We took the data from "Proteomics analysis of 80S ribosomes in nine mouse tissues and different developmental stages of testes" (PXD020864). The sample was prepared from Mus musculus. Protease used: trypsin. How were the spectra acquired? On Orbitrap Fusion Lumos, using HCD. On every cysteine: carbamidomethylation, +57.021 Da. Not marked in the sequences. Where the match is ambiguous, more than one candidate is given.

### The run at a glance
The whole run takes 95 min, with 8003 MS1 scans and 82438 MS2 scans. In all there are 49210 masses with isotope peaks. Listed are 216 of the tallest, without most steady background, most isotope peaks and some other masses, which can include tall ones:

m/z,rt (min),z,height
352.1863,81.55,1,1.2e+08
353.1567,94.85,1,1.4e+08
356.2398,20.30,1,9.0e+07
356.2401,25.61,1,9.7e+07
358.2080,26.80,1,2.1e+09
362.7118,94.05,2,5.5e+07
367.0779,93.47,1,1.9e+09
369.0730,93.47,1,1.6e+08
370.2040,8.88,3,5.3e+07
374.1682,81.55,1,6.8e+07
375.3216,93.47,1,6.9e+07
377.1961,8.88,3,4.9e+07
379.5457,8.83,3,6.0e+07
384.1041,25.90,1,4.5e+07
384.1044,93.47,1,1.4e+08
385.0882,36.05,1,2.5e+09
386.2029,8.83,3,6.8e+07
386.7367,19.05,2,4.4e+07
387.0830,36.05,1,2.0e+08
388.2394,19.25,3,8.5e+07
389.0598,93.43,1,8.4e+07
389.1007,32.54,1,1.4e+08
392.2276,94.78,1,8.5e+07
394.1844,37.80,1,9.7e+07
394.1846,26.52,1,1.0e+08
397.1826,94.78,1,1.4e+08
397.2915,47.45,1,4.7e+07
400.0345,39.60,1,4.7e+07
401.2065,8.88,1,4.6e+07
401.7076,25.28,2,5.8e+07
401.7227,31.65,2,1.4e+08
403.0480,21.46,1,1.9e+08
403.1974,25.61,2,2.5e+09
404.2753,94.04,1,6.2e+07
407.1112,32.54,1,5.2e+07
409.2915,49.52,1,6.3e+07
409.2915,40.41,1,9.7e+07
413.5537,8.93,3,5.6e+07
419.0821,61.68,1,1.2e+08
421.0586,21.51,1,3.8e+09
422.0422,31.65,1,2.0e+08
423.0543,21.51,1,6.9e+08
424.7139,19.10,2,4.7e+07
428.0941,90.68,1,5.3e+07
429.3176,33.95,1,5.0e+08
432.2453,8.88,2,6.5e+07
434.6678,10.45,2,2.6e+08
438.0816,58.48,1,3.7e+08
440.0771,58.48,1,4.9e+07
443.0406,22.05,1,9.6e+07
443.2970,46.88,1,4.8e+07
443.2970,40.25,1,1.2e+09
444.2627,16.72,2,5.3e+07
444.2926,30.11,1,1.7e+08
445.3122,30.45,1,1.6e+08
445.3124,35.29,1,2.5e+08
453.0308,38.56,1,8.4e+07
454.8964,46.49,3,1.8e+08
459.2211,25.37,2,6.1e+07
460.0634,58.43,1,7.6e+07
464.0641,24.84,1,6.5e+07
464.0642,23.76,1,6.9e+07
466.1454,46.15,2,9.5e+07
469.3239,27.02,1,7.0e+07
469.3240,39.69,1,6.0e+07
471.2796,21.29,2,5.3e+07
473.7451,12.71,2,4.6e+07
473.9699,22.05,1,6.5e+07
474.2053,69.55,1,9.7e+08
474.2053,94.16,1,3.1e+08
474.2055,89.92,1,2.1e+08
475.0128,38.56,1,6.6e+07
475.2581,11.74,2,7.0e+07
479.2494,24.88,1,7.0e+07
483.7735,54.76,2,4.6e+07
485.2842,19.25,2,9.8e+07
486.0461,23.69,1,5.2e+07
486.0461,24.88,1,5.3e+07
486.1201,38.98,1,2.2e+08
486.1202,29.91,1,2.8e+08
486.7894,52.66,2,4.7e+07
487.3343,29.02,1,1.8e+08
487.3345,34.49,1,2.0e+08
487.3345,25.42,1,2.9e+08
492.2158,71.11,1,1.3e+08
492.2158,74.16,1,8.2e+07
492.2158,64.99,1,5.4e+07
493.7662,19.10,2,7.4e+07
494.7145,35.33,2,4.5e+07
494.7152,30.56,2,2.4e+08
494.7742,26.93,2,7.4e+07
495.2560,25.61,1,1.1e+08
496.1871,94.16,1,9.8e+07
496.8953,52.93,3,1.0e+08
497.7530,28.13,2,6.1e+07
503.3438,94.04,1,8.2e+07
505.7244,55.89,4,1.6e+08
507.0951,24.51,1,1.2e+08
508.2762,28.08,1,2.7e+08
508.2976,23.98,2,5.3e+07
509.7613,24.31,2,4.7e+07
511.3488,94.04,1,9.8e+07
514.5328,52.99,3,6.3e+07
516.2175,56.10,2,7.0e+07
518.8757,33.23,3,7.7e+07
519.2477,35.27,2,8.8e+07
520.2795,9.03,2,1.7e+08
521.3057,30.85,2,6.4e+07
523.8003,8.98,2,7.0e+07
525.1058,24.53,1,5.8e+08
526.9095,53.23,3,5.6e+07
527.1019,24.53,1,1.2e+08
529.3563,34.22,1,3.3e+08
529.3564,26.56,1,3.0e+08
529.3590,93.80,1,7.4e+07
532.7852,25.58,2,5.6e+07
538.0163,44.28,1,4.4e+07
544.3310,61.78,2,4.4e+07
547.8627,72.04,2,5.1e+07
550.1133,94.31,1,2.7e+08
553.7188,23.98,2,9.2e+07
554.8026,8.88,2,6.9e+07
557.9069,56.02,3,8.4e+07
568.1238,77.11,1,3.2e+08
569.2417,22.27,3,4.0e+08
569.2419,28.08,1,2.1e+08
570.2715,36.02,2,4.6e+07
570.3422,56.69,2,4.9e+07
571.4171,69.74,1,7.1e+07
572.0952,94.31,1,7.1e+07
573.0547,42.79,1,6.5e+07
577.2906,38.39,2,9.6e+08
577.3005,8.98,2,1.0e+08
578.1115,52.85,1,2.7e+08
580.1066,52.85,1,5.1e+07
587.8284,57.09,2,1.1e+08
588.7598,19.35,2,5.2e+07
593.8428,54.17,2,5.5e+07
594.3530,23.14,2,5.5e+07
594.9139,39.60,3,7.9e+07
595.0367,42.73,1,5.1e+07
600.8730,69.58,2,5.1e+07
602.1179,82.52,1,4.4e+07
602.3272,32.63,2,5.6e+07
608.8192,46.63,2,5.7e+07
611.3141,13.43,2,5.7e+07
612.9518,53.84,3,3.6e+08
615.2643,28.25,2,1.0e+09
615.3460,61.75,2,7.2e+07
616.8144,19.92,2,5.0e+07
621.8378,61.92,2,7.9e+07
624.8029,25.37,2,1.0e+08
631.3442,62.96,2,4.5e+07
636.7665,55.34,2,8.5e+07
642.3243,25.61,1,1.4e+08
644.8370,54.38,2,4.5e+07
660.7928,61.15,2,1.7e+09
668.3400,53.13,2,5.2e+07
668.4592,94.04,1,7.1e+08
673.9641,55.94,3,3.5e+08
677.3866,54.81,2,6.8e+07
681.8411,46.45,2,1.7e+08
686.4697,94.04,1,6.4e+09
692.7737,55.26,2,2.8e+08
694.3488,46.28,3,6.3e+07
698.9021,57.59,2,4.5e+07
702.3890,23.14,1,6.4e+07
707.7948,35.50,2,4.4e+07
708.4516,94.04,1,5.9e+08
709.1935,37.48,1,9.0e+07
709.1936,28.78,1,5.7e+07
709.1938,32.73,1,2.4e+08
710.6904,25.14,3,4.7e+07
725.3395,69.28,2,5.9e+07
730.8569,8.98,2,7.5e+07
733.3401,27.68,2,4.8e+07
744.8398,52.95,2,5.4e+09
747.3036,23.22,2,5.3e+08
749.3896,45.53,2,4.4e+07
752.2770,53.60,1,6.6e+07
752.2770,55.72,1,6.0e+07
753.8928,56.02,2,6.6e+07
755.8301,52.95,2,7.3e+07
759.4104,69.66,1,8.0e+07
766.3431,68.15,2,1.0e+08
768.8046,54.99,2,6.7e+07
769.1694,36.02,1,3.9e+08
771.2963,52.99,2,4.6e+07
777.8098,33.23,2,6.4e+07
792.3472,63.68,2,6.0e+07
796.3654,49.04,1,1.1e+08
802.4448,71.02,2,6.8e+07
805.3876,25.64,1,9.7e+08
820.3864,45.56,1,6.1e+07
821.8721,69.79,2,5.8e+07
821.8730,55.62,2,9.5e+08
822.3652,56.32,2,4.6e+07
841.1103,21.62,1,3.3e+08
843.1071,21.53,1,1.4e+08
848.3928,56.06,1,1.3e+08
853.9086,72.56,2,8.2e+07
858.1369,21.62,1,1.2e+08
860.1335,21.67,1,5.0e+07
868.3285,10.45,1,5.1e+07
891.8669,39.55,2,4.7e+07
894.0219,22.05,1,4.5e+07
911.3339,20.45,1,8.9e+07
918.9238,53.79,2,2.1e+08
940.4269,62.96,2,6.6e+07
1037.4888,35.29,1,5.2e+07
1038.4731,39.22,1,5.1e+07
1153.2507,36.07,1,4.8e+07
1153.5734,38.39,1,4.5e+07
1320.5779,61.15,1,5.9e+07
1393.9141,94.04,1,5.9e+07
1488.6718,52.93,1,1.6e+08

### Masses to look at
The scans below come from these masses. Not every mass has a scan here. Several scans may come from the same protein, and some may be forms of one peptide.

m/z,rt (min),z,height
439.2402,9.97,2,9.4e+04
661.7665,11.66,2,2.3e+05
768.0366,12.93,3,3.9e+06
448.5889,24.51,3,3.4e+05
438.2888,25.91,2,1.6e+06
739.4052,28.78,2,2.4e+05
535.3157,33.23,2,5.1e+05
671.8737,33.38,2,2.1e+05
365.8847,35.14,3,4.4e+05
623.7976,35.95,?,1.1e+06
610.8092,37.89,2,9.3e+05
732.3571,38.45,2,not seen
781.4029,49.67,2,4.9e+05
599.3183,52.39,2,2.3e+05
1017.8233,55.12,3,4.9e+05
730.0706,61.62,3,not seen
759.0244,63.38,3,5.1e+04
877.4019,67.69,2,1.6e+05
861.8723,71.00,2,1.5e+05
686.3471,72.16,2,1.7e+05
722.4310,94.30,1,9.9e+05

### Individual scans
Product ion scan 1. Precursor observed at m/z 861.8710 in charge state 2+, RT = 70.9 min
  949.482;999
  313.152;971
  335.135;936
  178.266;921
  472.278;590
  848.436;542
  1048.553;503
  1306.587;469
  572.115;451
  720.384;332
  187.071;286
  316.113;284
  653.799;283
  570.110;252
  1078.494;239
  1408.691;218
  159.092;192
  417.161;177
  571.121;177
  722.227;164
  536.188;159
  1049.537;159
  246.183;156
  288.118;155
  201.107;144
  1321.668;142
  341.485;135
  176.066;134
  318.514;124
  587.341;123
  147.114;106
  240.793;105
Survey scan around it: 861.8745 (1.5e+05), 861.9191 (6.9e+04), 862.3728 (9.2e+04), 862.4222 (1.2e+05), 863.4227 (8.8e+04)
Potential peptides:
1) (ac)-SGETPMCSMDLPEVK, confident, 99%
Protein: Aquaporin-8 (Aqp8, A0A0X1KG59)
Fragment assignments:
  949.482;999 <none>
  313.152;971 <none>
  335.135;936 <none>
  178.266;921 <none>
  472.278;590 <y4>
  848.436;542 <none>
  1048.553;503 <none>
  1306.587;469 <y11>
  572.115;451 <none>
  720.384;332 <none>
  187.071;286 <b2>
  316.113;284 <b3>
  653.799;283 <y11^2+>
  570.110;252 <none>
  1078.494;239 <y9>
  1408.691;218 <none>
  159.092;192 <none>
  417.161;177 <b4>
  571.121;177 <none>
  722.227;164 <PMCSMD internal>
  536.188;159 <none>
  1049.537;159 <none>
  246.183;156 <y2>
  288.118;155 <a3>
  201.107;144 <none>
  1321.668;142 <none>
  341.485;135 <none>
  176.066;134 <none>
  318.514;124 <none>
  587.341;123 <none>
  147.114;106 <y1>
  240.793;105 <none>

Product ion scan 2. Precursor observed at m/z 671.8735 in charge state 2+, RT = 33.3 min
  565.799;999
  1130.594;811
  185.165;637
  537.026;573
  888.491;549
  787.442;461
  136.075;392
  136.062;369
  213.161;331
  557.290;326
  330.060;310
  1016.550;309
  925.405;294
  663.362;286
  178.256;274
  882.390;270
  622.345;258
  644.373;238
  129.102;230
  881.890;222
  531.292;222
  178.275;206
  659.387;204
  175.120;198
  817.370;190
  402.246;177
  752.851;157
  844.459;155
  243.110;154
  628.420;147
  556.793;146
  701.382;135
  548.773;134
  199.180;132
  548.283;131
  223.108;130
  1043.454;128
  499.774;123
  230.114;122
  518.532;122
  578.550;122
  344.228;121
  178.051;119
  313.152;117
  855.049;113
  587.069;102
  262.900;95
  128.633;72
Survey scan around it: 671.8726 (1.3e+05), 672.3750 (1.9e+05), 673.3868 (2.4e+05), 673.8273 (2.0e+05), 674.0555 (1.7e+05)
Potential peptides:
1) VINQTQKENLR, confident, 99%
Protein: Large ribosomal subunit protein uL29 (Rpl35, Q6ZWV7)
Fragment assignments:
  565.799;999 <y9^2+>
  1130.594;811 <y9>
  185.165;637 <a2>
  537.026;573 <none>
  888.491;549 <y7>
  787.442;461 <y6>
  136.075;392 <none>
  136.062;369 <none>
  213.161;331 <b2>
  557.290;326 <y9-17^2+>
  330.060;310 <none>
  1016.550;309 <y8>
  925.405;294 <none>
  663.362;286 <precursor-17^2+>
  178.256;274 <none>
  882.390;270 <none>
  622.345;258 <y10^2+>
  644.373;238 <none>
  129.102;230 <none>
  881.890;222 <none>
  531.292;222 <y4>
  178.275;206 <none>
  659.387;204 <y5>
  175.120;198 <y1>
  817.370;190 <none>
  402.246;177 <y3>
  752.851;157 <none>
  844.459;155 <none>
  243.110;154 <NQ internal>
  628.420;147 <none>
  556.793;146 <y9-18^2+>
  701.382;135 <none>
  548.773;134 <none>
  199.180;132 <none>
  548.283;131 <none>
  223.108;130 <none>
  1043.454;128 <none>
  499.774;123 <y8-18^2+>
  230.114;122 <QT internal>
  518.532;122 <none>
  578.550;122 <none>
  344.228;121 <none>
  178.051;119 <none>
  313.152;117 <none>
  855.049;113 <none>
  587.069;102 <none>
  262.900;95 <none>
  128.633;72 <none>

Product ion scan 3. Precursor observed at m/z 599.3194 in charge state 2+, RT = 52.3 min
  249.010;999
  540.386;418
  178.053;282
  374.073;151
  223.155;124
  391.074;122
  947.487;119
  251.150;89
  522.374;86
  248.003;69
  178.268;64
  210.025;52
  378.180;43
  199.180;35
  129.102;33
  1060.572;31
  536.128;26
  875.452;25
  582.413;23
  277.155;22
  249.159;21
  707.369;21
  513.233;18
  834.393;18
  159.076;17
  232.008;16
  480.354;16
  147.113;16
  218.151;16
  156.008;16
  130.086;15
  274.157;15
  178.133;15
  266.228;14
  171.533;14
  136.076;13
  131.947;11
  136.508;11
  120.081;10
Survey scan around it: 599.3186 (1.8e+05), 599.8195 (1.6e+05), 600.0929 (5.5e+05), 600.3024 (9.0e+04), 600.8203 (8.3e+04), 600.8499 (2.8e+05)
Potential peptides:
1) HILDDIICAK, confident, 99%
Protein: Sperm acrosome-associated protein 5 (Spaca5, A2AE20)
Fragment assignments:
  249.010;999 <none>
  540.386;418 <none>
  178.053;282 <none>
  374.073;151 <none>
  223.155;124 <a2>
  391.074;122 <none>
  947.487;119 <y8>
  251.150;89 <b2>
  522.374;86 <none>
  248.003;69 <none>
  178.268;64 <none>
  210.025;52 <none>
  378.180;43 <y3>
  199.180;35 <none>
  129.102;33 <y1-18>
  1060.572;31 <y9>
  536.128;26 <none>
  875.452;25 <none>
  582.413;23 <none>
  277.155;22 <none>
  249.159;21 <none>
  707.369;21 <b6>
  513.233;18 <none>
  834.393;18 <y7>
  159.076;17 <none>
  232.008;16 <none>
  480.354;16 <none>
  147.113;16 <y1>
  218.151;16 <y2>
  156.008;16 <none>
  130.086;15 <y1-17>
  274.157;15 <none>
  178.133;15 <none>
  266.228;14 <none>
  171.533;14 <none>
  136.076;13 <none>
  131.947;11 <none>
  136.508;11 <none>
  120.081;10 <none>

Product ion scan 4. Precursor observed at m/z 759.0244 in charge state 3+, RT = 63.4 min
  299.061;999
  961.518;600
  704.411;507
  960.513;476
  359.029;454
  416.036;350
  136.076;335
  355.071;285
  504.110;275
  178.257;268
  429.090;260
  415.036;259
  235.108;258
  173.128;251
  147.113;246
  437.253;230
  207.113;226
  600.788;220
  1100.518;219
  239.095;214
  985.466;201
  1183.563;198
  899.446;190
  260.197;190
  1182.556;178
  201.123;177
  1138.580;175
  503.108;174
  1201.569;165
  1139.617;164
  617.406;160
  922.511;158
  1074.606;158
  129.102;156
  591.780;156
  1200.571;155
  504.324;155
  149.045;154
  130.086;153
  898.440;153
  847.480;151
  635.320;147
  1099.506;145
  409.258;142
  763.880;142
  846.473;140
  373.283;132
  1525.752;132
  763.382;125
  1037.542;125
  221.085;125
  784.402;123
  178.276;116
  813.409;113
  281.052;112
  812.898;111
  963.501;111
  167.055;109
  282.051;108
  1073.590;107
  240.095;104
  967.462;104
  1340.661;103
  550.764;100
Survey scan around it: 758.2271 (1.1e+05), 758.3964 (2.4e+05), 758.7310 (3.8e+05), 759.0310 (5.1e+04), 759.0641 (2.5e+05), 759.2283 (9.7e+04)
Potential peptides:
1) YAACNAVGQMATDFAPGFQKK, confident, 99%
Protein: Importin-5 (Ipo5, Q8BKC5)
Fragment assignments:
  299.061;999 <none>
  961.518;600 <none>
  704.411;507 <y6>
  960.513;476 <none>
  359.029;454 <none>
  416.036;350 <none>
  136.076;335 <imm. Y>
  355.071;285 <none>
  504.110;275 <none>
  178.257;268 <none>
  429.090;260 <none>
  415.036;259 <none>
  235.108;258 <b2>
  173.128;251 <none>
  147.113;246 <y1>
  437.253;230 <none>
  207.113;226 <a2>
  600.788;220 <none>
  1100.518;219 <none>
  239.095;214 <none>
  985.466;201 <y18^2+>
  1183.563;198 <none>
  899.446;190 <none>
  260.197;190 <none>
  1182.556;178 <none>
  201.123;177 <none>
  1138.580;175 <y10>
  503.108;174 <none>
  1201.569;165 <none>
  1139.617;164 <none>
  617.406;160 <none>
  922.511;158 <y8>
  1074.606;158 <none>
  129.102;156 <y1-18>
  591.780;156 <none>
  1200.571;155 <none>
  504.324;155 <none>
  149.045;154 <none>
  130.086;153 <y1-17>
  898.440;153 <none>
  847.480;151 <none>
  635.320;147 <none>
  1099.506;145 <none>
  409.258;142 <none>
  763.880;142 <y14^2+ 13C>
  846.473;140 <none>
  373.283;132 <none>
  1525.752;132 <y14>
  763.382;125 <y14^2+>
  1037.542;125 <y9>
  221.085;125 <none>
  784.402;123 <none>
  178.276;116 <none>
  813.409;113 <none>
  281.052;112 <none>
  812.898;111 <y15^2+>
  963.501;111 <none>
  167.055;109 <none>
  282.051;108 <none>
  1073.590;107 <none>
  240.095;104 <none>
  967.462;104 <none>
  1340.661;103 <y12>
  550.764;100 <none>

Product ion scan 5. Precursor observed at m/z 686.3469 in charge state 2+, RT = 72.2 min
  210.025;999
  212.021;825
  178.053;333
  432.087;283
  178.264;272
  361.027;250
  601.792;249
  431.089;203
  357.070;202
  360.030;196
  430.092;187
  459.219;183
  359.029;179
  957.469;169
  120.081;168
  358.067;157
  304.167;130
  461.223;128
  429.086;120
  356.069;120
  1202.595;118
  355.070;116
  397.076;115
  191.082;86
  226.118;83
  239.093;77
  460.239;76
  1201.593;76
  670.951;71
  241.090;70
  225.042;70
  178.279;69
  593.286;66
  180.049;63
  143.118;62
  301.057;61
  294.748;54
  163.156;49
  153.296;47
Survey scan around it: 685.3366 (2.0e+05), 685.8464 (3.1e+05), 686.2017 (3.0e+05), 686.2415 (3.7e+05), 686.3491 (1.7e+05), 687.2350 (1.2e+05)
Potential peptides: none found

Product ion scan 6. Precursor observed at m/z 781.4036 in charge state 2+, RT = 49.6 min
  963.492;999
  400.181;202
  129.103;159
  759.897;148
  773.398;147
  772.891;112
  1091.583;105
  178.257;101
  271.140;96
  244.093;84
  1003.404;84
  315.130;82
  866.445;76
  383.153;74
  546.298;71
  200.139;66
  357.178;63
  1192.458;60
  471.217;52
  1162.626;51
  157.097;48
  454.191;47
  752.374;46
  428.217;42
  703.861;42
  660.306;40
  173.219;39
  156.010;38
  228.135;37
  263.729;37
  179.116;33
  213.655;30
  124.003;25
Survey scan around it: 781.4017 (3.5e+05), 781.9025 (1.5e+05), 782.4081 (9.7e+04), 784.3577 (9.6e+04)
Potential peptides:
1) (carb)-LNEAKPSTIATSMR, doubtful, 35%
Protein: Eukaryotic translation initiation factor 6 (Eif6, O55135), if the peptide is right
Fragment assignments:
  963.492;999 <y9>
  400.181;202 <b3>
  129.103;159 <a1>
  759.897;148 <none>
  773.398;147 <precursor-17^2+ 13C>
  772.891;112 <precursor-17^2+>
  1091.583;105 <y10>
  178.257;101 <none>
  271.140;96 <b2>
  244.093;84 <NE internal>
  1003.404;84 <none>
  315.130;82 <NEA internal>
  866.445;76 <y8>
  383.153;74 <b3-17>
  546.298;71 <y10^2+>
  200.139;66 <AK internal>
  357.178;63 <none>
  1192.458;60 <none>
  471.217;52 <b4>
  1162.626;51 <y11>
  157.097;48 <b1>
  454.191;47 <b4-17>
  752.374;46 <none>
  428.217;42 <none>
  703.861;42 <none>
  660.306;40 <none>
  173.219;39 <none>
  156.010;38 <none>
  228.135;37 <none>
  263.729;37 <none>
  179.116;33 <none>
  213.655;30 <none>
  124.003;25 <none>

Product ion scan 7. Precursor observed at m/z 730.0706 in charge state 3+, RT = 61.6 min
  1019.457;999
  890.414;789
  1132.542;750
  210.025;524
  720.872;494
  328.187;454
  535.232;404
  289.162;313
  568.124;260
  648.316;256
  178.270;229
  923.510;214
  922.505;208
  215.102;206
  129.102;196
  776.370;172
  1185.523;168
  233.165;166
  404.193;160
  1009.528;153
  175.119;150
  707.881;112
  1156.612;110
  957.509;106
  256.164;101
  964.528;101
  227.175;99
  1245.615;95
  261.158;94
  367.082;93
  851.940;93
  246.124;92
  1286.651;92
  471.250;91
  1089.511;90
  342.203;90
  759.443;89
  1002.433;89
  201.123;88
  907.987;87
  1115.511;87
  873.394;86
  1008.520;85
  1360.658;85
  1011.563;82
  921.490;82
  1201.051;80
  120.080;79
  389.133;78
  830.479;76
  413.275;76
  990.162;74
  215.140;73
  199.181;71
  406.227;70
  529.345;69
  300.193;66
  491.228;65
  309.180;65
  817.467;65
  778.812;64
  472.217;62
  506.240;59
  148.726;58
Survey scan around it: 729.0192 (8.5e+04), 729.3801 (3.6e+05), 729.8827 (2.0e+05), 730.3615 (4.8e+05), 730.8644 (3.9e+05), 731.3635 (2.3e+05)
Potential peptides:
1) FLLINKKEEDQATEILQR, fairly confident, 90%
Protein: Solute carrier family 2, facilitated glucose transporter member 3 (Slc2a3, P32037)
Fragment assignments:
  1019.457;999 <none>
  890.414;789 <none>
  1132.542;750 <none>
  210.025;524 <none>
  720.872;494 <none>
  328.187;454 <none>
  535.232;404 <none>
  289.162;313 <none>
  568.124;260 <none>
  648.316;256 <none>
  178.270;229 <none>
  923.510;214 <none>
  922.505;208 <none>
  215.102;206 <none>
  129.102;196 <none>
  776.370;172 <none>
  1185.523;168 <none>
  233.165;166 <a2>
  404.193;160 <none>
  1009.528;153 <none>
  175.119;150 <y1>
  707.881;112 <none>
  1156.612;110 <none>
  957.509;106 <none>
  256.164;101 <none>
  964.528;101 <y16^2+>
  227.175;99 <none>
  1245.615;95 <none>
  261.158;94 <b2>
  367.082;93 <none>
  851.940;93 <none>
  246.124;92 <none>
  1286.651;92 <none>
  471.250;91 <y8-17^2+>
  1089.511;90 <none>
  342.203;90 <none>
  759.443;89 <y6>
  1002.433;89 <none>
  201.123;88 <none>
  907.987;87 <y15^2+>
  1115.511;87 <none>
  873.394;86 <none>
  1008.520;85 <none>
  1360.658;85 <none>
  1011.563;82 <none>
  921.490;82 <none>
  1201.051;80 <none>
  120.080;79 <imm. F>
  389.133;78 <none>
  830.479;76 <y7>
  413.275;76 <none>
  990.162;74 <none>
  215.140;73 <none>
  199.181;71 <none>
  406.227;70 <none>
  529.345;69 <y4>
  300.193;66 <none>
  491.228;65 <none>
  309.180;65 <none>
  817.467;65 <none>
  778.812;64 <none>
  472.217;62 <none>
  506.240;59 <none>
  148.726;58 <none>
Probable second peptide in the scan: VDILENQLMDNR (2+, m/z 730.36): b2 215.102, y2 289.162, b3 328.187, y3 404.193, y4 535.232, y5 648.316, y6 776.370, y7 890.414, y8 1019.457, y9 1132.542, y11 1360.658

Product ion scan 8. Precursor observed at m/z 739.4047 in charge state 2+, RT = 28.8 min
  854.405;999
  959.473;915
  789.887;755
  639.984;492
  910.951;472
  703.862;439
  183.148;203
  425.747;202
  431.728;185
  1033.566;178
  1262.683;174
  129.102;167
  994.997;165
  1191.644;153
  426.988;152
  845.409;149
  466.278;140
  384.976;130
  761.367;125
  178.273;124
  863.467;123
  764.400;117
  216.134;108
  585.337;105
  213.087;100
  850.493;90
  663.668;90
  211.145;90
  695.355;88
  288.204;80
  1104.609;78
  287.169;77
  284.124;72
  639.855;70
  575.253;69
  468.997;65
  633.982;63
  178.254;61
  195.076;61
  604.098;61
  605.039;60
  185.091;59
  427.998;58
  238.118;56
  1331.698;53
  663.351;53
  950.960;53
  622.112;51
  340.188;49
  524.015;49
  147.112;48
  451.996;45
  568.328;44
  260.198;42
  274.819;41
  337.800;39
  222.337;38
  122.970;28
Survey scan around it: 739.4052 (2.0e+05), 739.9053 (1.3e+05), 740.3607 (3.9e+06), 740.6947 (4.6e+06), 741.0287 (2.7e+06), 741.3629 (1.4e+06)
Potential peptides: not identified

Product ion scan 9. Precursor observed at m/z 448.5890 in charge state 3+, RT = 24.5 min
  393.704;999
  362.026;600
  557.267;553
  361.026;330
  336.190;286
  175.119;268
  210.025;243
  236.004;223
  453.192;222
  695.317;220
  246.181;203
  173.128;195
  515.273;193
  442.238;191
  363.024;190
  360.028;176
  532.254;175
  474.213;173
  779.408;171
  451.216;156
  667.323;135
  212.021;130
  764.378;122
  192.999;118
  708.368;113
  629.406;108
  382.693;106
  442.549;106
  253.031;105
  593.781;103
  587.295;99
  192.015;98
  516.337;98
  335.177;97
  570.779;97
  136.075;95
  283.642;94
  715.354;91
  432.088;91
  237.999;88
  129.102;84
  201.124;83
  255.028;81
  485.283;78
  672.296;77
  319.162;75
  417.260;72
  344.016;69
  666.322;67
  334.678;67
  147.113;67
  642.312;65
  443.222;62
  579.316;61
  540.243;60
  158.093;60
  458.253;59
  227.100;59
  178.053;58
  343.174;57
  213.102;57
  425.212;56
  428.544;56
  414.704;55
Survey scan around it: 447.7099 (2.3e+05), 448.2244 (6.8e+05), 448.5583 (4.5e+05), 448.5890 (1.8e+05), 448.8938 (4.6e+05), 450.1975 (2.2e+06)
Potential peptides:
1) RGEMLQLVNKR, fairly confident, 90%
Protein: MCG1035416 (mCG_1035416, A0ABJ3HKR0)
Fragment assignments:
  393.704;999 <none>
  362.026;600 <none>
  557.267;553 <none>
  361.026;330 <none>
  336.190;286 <none>
  175.119;268 <y1>
  210.025;243 <none>
  236.004;223 <none>
  453.192;222 <none>
  695.317;220 <none>
  246.181;203 <none>
  173.128;195 <none>
  515.273;193 <none>
  442.238;191 <none>
  363.024;190 <none>
  360.028;176 <none>
  532.254;175 <none>
  474.213;173 <b4>
  779.408;171 <none>
  451.216;156 <none>
  667.323;135 <none>
  212.021;130 <none>
  764.378;122 <none>
  192.999;118 <none>
  708.368;113 <none>
  629.406;108 <y5>
  382.693;106 <none>
  442.549;106 <none>
  253.031;105 <none>
  593.781;103 <none>
  587.295;99 <b5>
  192.015;98 <none>
  516.337;98 <none>
  335.177;97 <none>
  570.779;97 <none>
  136.075;95 <none>
  283.642;94 <none>
  715.354;91 <b6>
  432.088;91 <none>
  237.999;88 <none>
  129.102;84 <none>
  201.124;83 <none>
  255.028;81 <none>
  485.283;78 <none>
  672.296;77 <none>
  319.162;75 <none>
  417.260;72 <y3>
  344.016;69 <none>
  666.322;67 <none>
  334.678;67 <none>
  147.113;67 <none>
  642.312;65 <none>
  443.222;62 <none>
  579.316;61 <none>
  540.243;60 <none>
  158.093;60 <y1-17>
  458.253;59 <none>
  227.100;59 <none>
  178.053;58 <none>
  343.174;57 <b3>
  213.102;57 <none>
  425.212;56 <none>
  428.544;56 <none>
  414.704;55 <none>
Probable second peptide in the scan: RGLDDDRGPWR (3+, m/z 448.22): b4 442.238, y3 458.253, y4 515.273, b5 557.267, b6 672.296

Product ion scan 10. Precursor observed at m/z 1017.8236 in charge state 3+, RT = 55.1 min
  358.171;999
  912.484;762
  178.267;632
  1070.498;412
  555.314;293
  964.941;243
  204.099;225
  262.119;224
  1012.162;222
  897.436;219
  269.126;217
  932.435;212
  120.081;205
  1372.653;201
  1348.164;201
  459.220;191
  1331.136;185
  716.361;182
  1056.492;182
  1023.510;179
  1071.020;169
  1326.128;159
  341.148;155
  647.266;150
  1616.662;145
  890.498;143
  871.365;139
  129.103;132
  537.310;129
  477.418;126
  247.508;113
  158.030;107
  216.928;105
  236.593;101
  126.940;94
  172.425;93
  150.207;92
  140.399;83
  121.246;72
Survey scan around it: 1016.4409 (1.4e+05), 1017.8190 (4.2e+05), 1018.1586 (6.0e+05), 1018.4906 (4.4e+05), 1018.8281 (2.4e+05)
Potential peptides:
1) (carb)-AFEGQAHSGKGPAGVELNSMQPVKETPGNA, doubtful, 30%
Protein: Solute carrier family 2, facilitated glucose transporter member 3 (Slc2a3, P32037), if the peptide is right
Fragment assignments:
  358.171;999 <y4>
  912.484;762 <y9>
  178.267;632 <none>
  1070.498;412 <b21^2+>
  555.314;293 <PVKET internal>
  964.941;243 <none>
  204.099;225 <y2>
  262.119;224 <b2>
  1012.162;222 <precursor-17^3+>
  897.436;219 <b18^2+>
  269.126;217 <PGN internal>
  932.435;212 <b19-17^2+>
  120.081;205 <imm. F>
  1372.653;201 <y13>
  1348.164;201 <none>
  459.220;191 <y5>
  1331.136;185 <y27^2+>
  716.361;182 <y7>
  1056.492;182 <b10>
  1023.510;179 <y10-17>
  1071.020;169 <none>
  1326.128;159 <none>
  341.148;155 <y4-17>
  647.266;150 <b6>
  1616.662;145 <none>
  890.498;143 <none>
  871.365;139 <b8>
  129.103;132 <none>
  537.310;129 <none>
  477.418;126 <none>
  247.508;113 <none>
  158.030;107 <none>
  216.928;105 <none>
  236.593;101 <none>
  126.940;94 <none>
  172.425;93 <none>
  150.207;92 <none>
  140.399;83 <none>
  121.246;72 <none>

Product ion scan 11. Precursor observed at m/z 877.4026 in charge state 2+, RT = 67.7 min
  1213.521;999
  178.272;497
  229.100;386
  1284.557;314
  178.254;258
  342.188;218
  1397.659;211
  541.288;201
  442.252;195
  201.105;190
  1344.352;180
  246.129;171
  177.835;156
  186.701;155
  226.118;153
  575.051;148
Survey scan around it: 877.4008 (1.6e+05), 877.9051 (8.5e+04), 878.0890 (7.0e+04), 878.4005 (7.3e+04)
Potential peptides:
1) GAPMLAPENTMMSFEK, fairly confident, 90%
Protein: Glycerophosphodiester phosphodiesterase domain-containing protein 4 (Gdpd4, Q3TT99)
Fragment assignments:
  1213.521;999 <y10>
  178.272;497 <none>
  229.100;386 <PM internal>
  1284.557;314 <y11>
  178.254;258 <none>
  342.188;218 <none>
  1397.659;211 <none>
  541.288;201 <none>
  442.252;195 <none>
  201.105;190 <PM-28 internal>
  1344.352;180 <none>
  246.129;171 <none>
  177.835;156 <none>
  186.701;155 <none>
  226.118;153 <b3>
  575.051;148 <none>

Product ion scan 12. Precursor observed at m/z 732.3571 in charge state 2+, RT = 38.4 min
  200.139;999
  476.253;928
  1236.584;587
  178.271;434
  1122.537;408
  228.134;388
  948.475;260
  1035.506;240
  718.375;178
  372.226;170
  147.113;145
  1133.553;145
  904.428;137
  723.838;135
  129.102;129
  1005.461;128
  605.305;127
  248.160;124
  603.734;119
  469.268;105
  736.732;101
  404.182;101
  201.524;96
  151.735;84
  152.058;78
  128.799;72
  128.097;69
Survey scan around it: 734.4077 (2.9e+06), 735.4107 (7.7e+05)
Potential peptides:
1) NLNSSTELEPMTK, confident, 99%
Protein: V-set and immunoglobulin domain-containing protein 1 (Vsig1, Q9D2J4)
Fragment assignments:
  200.139;999 <a2>
  476.253;928 <y4>
  1236.584;587 <y11>
  178.271;434 <none>
  1122.537;408 <y10>
  228.134;388 <b2>
  948.475;260 <y8>
  1035.506;240 <y9>
  718.375;178 <y6>
  372.226;170 <none>
  147.113;145 <y1>
  1133.553;145 <none>
  904.428;137 <none>
  723.838;135 <precursor-17^2+>
  129.102;129 <y1-18>
  1005.461;128 <none>
  605.305;127 <y5>
  248.160;124 <y2>
  603.734;119 <none>
  469.268;105 <none>
  736.732;101 <none>
  404.182;101 <none>
  201.524;96 <none>
  151.735;84 <none>
  152.058;78 <none>
  128.799;72 <none>
  128.097;69 <none>

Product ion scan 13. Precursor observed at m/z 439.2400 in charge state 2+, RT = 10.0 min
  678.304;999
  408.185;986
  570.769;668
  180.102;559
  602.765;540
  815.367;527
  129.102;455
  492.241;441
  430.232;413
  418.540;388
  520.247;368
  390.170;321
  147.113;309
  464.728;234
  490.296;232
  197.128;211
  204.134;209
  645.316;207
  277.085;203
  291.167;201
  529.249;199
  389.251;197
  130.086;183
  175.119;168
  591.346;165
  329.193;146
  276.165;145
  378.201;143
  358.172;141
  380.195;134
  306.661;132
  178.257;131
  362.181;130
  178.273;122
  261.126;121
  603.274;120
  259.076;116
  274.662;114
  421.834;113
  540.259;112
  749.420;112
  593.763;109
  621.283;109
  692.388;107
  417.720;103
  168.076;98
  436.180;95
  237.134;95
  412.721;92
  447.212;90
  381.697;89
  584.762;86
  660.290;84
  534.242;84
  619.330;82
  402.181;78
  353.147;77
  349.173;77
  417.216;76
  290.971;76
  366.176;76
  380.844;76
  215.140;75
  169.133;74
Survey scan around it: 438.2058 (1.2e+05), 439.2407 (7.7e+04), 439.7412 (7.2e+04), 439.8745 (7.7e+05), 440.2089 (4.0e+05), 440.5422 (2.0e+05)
Potential peptides:
1) QGTTTLTR, fairly confident, 90%
Protein: Ciliary microtubule inner protein 4 (Cimip4, Q9D9J2)
Fragment assignments:
  678.304;999 <none>
  408.185;986 <none>
  570.769;668 <none>
  180.102;559 <none>
  602.765;540 <none>
  815.367;527 <none>
  129.102;455 <none>
  492.241;441 <none>
  430.232;413 <precursor-18^2+>
  418.540;388 <none>
  520.247;368 <none>
  390.170;321 <none>
  147.113;309 <none>
  464.728;234 <none>
  490.296;232 <y4>
  197.128;211 <none>
  204.134;209 <none>
  645.316;207 <none>
  277.085;203 <none>
  291.167;201 <none>
  529.249;199 <none>
  389.251;197 <y3>
  130.086;183 <none>
  175.119;168 <y1>
  591.346;165 <y5>
  329.193;146 <none>
  276.165;145 <y2>
  378.201;143 <none>
  358.172;141 <none>
  380.195;134 <none>
  306.661;132 <none>
  178.257;131 <none>
  362.181;130 <none>
  178.273;122 <none>
  261.126;121 <none>
  603.274;120 <none>
  259.076;116 <none>
  274.662;114 <none>
  421.834;113 <none>
  540.259;112 <none>
  749.420;112 <y7>
  593.763;109 <none>
  621.283;109 <none>
  692.388;107 <y6>
  417.720;103 <none>
  168.076;98 <b2-18>
  436.180;95 <none>
  237.134;95 <none>
  412.721;92 <none>
  447.212;90 <none>
  381.697;89 <none>
  584.762;86 <none>
  660.290;84 <none>
  534.242;84 <none>
  619.330;82 <none>
  402.181;78 <none>
  353.147;77 <none>
  349.173;77 <none>
  417.216;76 <none>
  290.971;76 <none>
  366.176;76 <none>
  380.844;76 <none>
  215.140;75 <none>
  169.133;74 <none>

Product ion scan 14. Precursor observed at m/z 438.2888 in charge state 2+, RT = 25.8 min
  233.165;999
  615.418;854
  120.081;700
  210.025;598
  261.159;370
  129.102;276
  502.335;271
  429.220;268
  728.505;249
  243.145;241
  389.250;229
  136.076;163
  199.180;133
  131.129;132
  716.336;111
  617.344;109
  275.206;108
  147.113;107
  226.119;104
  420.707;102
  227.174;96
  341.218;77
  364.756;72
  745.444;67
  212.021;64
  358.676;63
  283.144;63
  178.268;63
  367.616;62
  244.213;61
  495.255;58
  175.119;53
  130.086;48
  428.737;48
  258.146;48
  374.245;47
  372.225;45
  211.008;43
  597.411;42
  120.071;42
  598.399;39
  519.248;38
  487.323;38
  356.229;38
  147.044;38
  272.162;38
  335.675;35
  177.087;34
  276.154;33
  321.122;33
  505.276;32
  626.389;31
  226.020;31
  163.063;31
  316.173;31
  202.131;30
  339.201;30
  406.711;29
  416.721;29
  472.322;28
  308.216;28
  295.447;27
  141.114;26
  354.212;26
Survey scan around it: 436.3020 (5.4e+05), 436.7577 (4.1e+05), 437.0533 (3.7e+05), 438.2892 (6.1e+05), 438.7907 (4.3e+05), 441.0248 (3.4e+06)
Potential peptides:
1) FLLINKK, confident, 98%
Protein: Solute carrier family 2, facilitated glucose transporter member 3 (Slc2a3, P32037)
Fragment assignments:
  233.165;999 <a2>
  615.418;854 <y5>
  120.081;700 <imm. F>
  210.025;598 <none>
  261.159;370 <b2>
  129.102;276 <y1-18>
  502.335;271 <y4>
  429.220;268 <none>
  728.505;249 <y6>
  243.145;241 <b2-18>
  389.250;229 <y3>
  136.076;163 <none>
  199.180;133 <LL-28 internal>
  131.129;132 <none>
  716.336;111 <none>
  617.344;109 <none>
  275.206;108 <y2>
  147.113;107 <y1>
  226.119;104 <none>
  420.707;102 <none>
  227.174;96 <LL internal>
  341.218;77 <LIN internal>
  364.756;72 <y6^2+>
  745.444;67 <none>
  212.021;64 <none>
  358.676;63 <none>
  283.144;63 <none>
  178.268;63 <none>
  367.616;62 <none>
  244.213;61 <none>
  495.255;58 <none>
  175.119;53 <none>
  130.086;48 <y1-17>
  428.737;48 <none>
  258.146;48 <none>
  374.245;47 <b3>
  372.225;45 <y3-17>
  211.008;43 <none>
  597.411;42 <none>
  120.071;42 <none>
  598.399;39 <y5-17>
  519.248;38 <none>
  487.323;38 <b4>
  356.229;38 <b3-18>
  147.044;38 <none>
  272.162;38 <none>
  335.675;35 <none>
  177.087;34 <none>
  276.154;33 <none>
  321.122;33 <none>
  505.276;32 <none>
  626.389;31 <none>
  226.020;31 <none>
  163.063;31 <none>
  316.173;31 <none>
  202.131;30 <none>
  339.201;30 <none>
  406.711;29 <none>
  416.721;29 <none>
  472.322;28 <none>
  308.216;28 <y5^2+>
  295.447;27 <none>
  141.114;26 <none>
  354.212;26 <none>

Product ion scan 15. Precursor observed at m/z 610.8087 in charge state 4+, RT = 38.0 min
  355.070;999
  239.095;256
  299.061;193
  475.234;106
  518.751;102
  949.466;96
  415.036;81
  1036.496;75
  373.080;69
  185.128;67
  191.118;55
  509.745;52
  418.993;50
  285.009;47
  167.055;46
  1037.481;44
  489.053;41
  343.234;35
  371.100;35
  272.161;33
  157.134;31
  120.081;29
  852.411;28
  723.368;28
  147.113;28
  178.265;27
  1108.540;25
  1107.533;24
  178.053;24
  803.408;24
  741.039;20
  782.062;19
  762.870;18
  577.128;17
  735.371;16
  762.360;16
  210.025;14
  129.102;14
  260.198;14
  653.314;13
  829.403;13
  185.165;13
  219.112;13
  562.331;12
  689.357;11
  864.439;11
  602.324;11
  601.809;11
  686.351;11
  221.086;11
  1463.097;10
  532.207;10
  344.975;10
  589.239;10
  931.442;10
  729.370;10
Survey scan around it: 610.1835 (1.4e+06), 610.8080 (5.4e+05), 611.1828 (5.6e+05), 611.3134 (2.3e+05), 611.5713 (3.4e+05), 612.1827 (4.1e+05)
Potential peptides:
1) AFEGQAHSGKGPAGVELNSMQPVK isolated at M+1, fairly confident, 90%
Protein: Solute carrier family 2, facilitated glucose transporter member 3 (Slc2a3, P32037)
Fragment assignments:
  355.070;999 <none>
  239.095;256 <none>
  299.061;193 <none>
  475.234;106 <none>
  518.751;102 <none>
  949.466;96 <none>
  415.036;81 <none>
  1036.496;75 <none>
  373.080;69 <none>
  185.128;67 <none>
  191.118;55 <a2>
  509.745;52 <none>
  418.993;50 <none>
  285.009;47 <none>
  167.055;46 <none>
  1037.481;44 <none>
  489.053;41 <none>
  343.234;35 <y3>
  371.100;35 <none>
  272.161;33 <none>
  157.134;31 <none>
  120.081;29 <imm. F>
  852.411;28 <none>
  723.368;28 <none>
  147.113;28 <y1>
  178.265;27 <none>
  1108.540;25 <none>
  1107.533;24 <none>
  178.053;24 <none>
  803.408;24 <y7>
  741.039;20 <y22^3+>
  782.062;19 <none>
  762.870;18 <none>
  577.128;17 <none>
  735.371;16 <none>
  762.360;16 <b16^2+>
  210.025;14 <none>
  129.102;14 <y1-18>
  260.198;14 <none>
  653.314;13 <none>
  829.403;13 <none>
  185.165;13 <none>
  219.112;13 <b2>
  562.331;12 <none>
  689.357;11 <y6>
  864.439;11 <none>
  602.324;11 <y5>
  601.809;11 <none>
  686.351;11 <none>
  221.086;11 <none>
  1463.097;10 <none>
  532.207;10 <none>
  344.975;10 <none>
  589.239;10 <none>
  931.442;10 <none>
  729.370;10 <none>

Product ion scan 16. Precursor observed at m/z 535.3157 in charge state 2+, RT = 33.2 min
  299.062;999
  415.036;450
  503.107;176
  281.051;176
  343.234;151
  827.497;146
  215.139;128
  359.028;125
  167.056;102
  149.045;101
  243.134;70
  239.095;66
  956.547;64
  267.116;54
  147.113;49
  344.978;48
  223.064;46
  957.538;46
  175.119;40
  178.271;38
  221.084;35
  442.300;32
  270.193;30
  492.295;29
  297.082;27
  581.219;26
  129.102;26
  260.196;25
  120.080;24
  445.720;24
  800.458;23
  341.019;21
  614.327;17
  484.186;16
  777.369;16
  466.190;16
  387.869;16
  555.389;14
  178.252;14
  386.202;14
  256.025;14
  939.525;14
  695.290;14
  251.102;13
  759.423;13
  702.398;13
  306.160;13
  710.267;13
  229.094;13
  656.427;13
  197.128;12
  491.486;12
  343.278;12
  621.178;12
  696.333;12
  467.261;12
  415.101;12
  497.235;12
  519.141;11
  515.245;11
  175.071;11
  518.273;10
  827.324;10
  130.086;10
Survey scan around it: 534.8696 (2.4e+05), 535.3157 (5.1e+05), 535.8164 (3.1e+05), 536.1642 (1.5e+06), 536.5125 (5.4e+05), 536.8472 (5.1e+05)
Potential peptides:
1) IEGNTIVPVK, confident, 99%
Protein: V-set and immunoglobulin domain-containing protein 1 (Vsig1, Q9D2J4)
Fragment assignments:
  299.062;999 <none>
  415.036;450 <none>
  503.107;176 <none>
  281.051;176 <none>
  343.234;151 <y3>
  827.497;146 <y8>
  215.139;128 <a2>
  359.028;125 <none>
  167.056;102 <none>
  149.045;101 <none>
  243.134;70 <b2>
  239.095;66 <none>
  956.547;64 <y9>
  267.116;54 <none>
  147.113;49 <y1>
  344.978;48 <none>
  223.064;46 <none>
  957.538;46 <none>
  175.119;40 <none>
  178.271;38 <none>
  221.084;35 <none>
  442.300;32 <y4>
  270.193;30 <none>
  492.295;29 <none>
  297.082;27 <none>
  581.219;26 <none>
  129.102;26 <y1-18>
  260.196;25 <none>
  120.080;24 <none>
  445.720;24 <none>
  800.458;23 <none>
  341.019;21 <none>
  614.327;17 <none>
  484.186;16 <none>
  777.369;16 <none>
  466.190;16 <none>
  387.869;16 <none>
  555.389;14 <y5>
  178.252;14 <none>
  386.202;14 <none>
  256.025;14 <none>
  939.525;14 <none>
  695.290;14 <none>
  251.102;13 <none>
  759.423;13 <none>
  702.398;13 <none>
  306.160;13 <none>
  710.267;13 <none>
  229.094;13 <none>
  656.427;13 <y6>
  197.128;12 <none>
  491.486;12 <none>
  343.278;12 <none>
  621.178;12 <none>
  696.333;12 <none>
  467.261;12 <none>
  415.101;12 <none>
  497.235;12 <b5-18>
  519.141;11 <none>
  515.245;11 <b5>
  175.071;11 <none>
  518.273;10 <none>
  827.324;10 <none>
  130.086;10 <y1-17>

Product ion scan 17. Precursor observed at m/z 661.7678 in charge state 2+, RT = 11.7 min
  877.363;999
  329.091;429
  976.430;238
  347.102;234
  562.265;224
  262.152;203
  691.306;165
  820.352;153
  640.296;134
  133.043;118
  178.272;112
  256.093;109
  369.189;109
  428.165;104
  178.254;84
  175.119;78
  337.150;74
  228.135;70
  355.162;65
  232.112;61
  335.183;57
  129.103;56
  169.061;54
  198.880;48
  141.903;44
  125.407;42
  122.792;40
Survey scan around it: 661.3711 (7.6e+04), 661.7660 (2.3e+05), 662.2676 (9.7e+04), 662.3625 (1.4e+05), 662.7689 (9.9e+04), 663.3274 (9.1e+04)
Potential peptides:
1) EGCVGEEGQDSR, confident, 99%
Protein: Ciliary microtubule inner protein 4 (Cimip4, Q9D9J2)
Fragment assignments:
  877.363;999 <y8>
  329.091;429 <b3-18>
  976.430;238 <y9>
  347.102;234 <b3>
  562.265;224 <y5>
  262.152;203 <y2>
  691.306;165 <y6>
  820.352;153 <y7>
  640.296;134 <none>
  133.043;118 <imm. C(cam)>
  178.272;112 <none>
  256.093;109 <none>
  369.189;109 <none>
  428.165;104 <b4-18>
  178.254;84 <none>
  175.119;78 <y1>
  337.150;74 <y6-18^2+>
  228.135;70 <none>
  355.162;65 <none>
  232.112;61 <none>
  335.183;57 <none>
  129.103;56 <none>
  169.061;54 <b2-18>
  198.880;48 <none>
  141.903;44 <none>
  125.407;42 <none>
  122.792;40 <none>

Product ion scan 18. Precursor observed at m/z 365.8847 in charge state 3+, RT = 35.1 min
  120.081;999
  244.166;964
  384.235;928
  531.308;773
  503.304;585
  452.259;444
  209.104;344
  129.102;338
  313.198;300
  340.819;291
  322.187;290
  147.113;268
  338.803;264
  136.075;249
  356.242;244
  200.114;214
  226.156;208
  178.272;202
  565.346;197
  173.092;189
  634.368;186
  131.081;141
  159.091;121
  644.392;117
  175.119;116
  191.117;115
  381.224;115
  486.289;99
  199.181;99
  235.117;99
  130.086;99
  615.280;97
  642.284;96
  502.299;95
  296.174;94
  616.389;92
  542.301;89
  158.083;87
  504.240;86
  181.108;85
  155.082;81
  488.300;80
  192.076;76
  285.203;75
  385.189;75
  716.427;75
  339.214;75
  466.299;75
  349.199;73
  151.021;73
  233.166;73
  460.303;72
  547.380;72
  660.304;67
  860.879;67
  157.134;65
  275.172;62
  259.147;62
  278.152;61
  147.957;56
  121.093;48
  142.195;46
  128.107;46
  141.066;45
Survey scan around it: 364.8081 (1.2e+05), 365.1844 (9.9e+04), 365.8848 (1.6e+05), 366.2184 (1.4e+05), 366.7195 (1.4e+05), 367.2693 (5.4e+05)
Potential peptides:
1) (carb)-RLAFIAHPK, fairly confident, 85%
Protein: Large ribosomal subunit protein eL29 (Rpl29, P47915)
Fragment assignments:
  120.081;999 <imm. F>
  244.166;964 <y2>
  384.235;928 <b3>
  531.308;773 <b4>
  503.304;585 <none>
  452.259;444 <y4>
  209.104;344 <AH internal>
  129.102;338 <y1-18>
  313.198;300 <b2>
  340.819;291 <none>
  322.187;290 <IAH internal>
  147.113;268 <y1>
  338.803;264 <none>
  136.075;249 <none>
  356.242;244 <a3>
  200.114;214 <b1>
  226.156;208 <y2-18>
  178.272;202 <none>
  565.346;197 <y5>
  173.092;189 <none>
  634.368;186 <none>
  131.081;141 <none>
  159.091;121 <none>
  644.392;117 <b5>
  175.119;116 <none>
  191.117;115 <y3^2+>
  381.224;115 <y3>
  486.289;99 <none>
  199.181;99 <none>
  235.117;99 <HP internal>
  130.086;99 <y1-17>
  615.280;97 <none>
  642.284;96 <none>
  502.299;95 <none>
  296.174;94 <b2-17>
  616.389;92 <a5>
  542.301;89 <none>
  158.083;87 <none>
  504.240;86 <none>
  181.108;85 <AH-28 internal>
  155.082;81 <none>
  488.300;80 <none>
  192.076;76 <none>
  285.203;75 <a2>
  385.189;75 <none>
  716.427;75 <none>
  339.214;75 <none>
  466.299;75 <none>
  349.199;73 <none>
  151.021;73 <none>
  233.166;73 <none>
  460.303;72 <none>
  547.380;72 <none>
  660.304;67 <none>
  860.879;67 <none>
  157.134;65 <none>
  275.172;62 <none>
  259.147;62 <none>
  278.152;61 <none>
  147.957;56 <none>
  121.093;48 <none>
  142.195;46 <none>
  128.107;46 <none>
  141.066;45 <none>

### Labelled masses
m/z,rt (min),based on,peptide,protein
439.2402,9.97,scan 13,QGTTTLTR,Cimip4
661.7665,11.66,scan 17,EGCVGEEGQDSR,Cimip4
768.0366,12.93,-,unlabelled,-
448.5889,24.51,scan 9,RGEMLQLVNKR,MCG1035416 (A0ABJ3HKR0)
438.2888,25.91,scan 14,FLLINKK,Slc2a3
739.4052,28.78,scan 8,unlabelled,-
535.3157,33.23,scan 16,IEGNTIVPVK,Vsig1
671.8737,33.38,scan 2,VINQTQKENLR,Rpl35
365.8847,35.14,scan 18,(carb)-RLAFIAHPK,Rpl29
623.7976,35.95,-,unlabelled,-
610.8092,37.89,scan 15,AFEGQAHSGKGPAGVELNSMQPVK isolated at M+1,Slc2a3
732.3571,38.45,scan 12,NLNSSTELEPMTK,Vsig1
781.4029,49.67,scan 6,(carb)-LNEAKPSTIATSMR (only a guess),"Eif6, if the peptide is right"
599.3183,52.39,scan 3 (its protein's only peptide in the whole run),HILDDIICAK,Spaca5 (rests on one peptide)
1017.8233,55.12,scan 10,(carb)-AFEGQAHSGKGPAGVELNSMQPVKETPGNA (only a guess),"Slc2a3, if the peptide is right"
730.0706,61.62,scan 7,FLLINKKEEDQATEILQR,Slc2a3
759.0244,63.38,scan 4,YAACNAVGQMATDFAPGFQKK,Ipo5
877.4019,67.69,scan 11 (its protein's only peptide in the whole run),GAPMLAPENTMMSFEK,Gdpd4 (rests on one peptide)
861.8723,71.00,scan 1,(ac)-SGETPMCSMDLPEVK,Aqp8
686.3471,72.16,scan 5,unlabelled,-
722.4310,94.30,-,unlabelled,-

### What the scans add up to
- Scans 7, 14 and 15: 3 peptides of Solute carrier family 2, facilitated glucose transporter member 3 (Slc2a3, P32037). These scans cover residues 211-228 and 464-487 of its 493 residues. Scan 10 may belong here too.
- Scans 12 and 16: 2 peptides of V-set and immunoglobulin domain-containing protein 1 (Vsig1, Q9D2J4). These scans cover residues 179-188 and 270-282 of its 407 residues.
- Scans 13 and 17: 2 peptides of Ciliary microtubule inner protein 4 (Cimip4, Q9D9J2). These scans cover residues 7-14 and 103-114 of its 266 residues.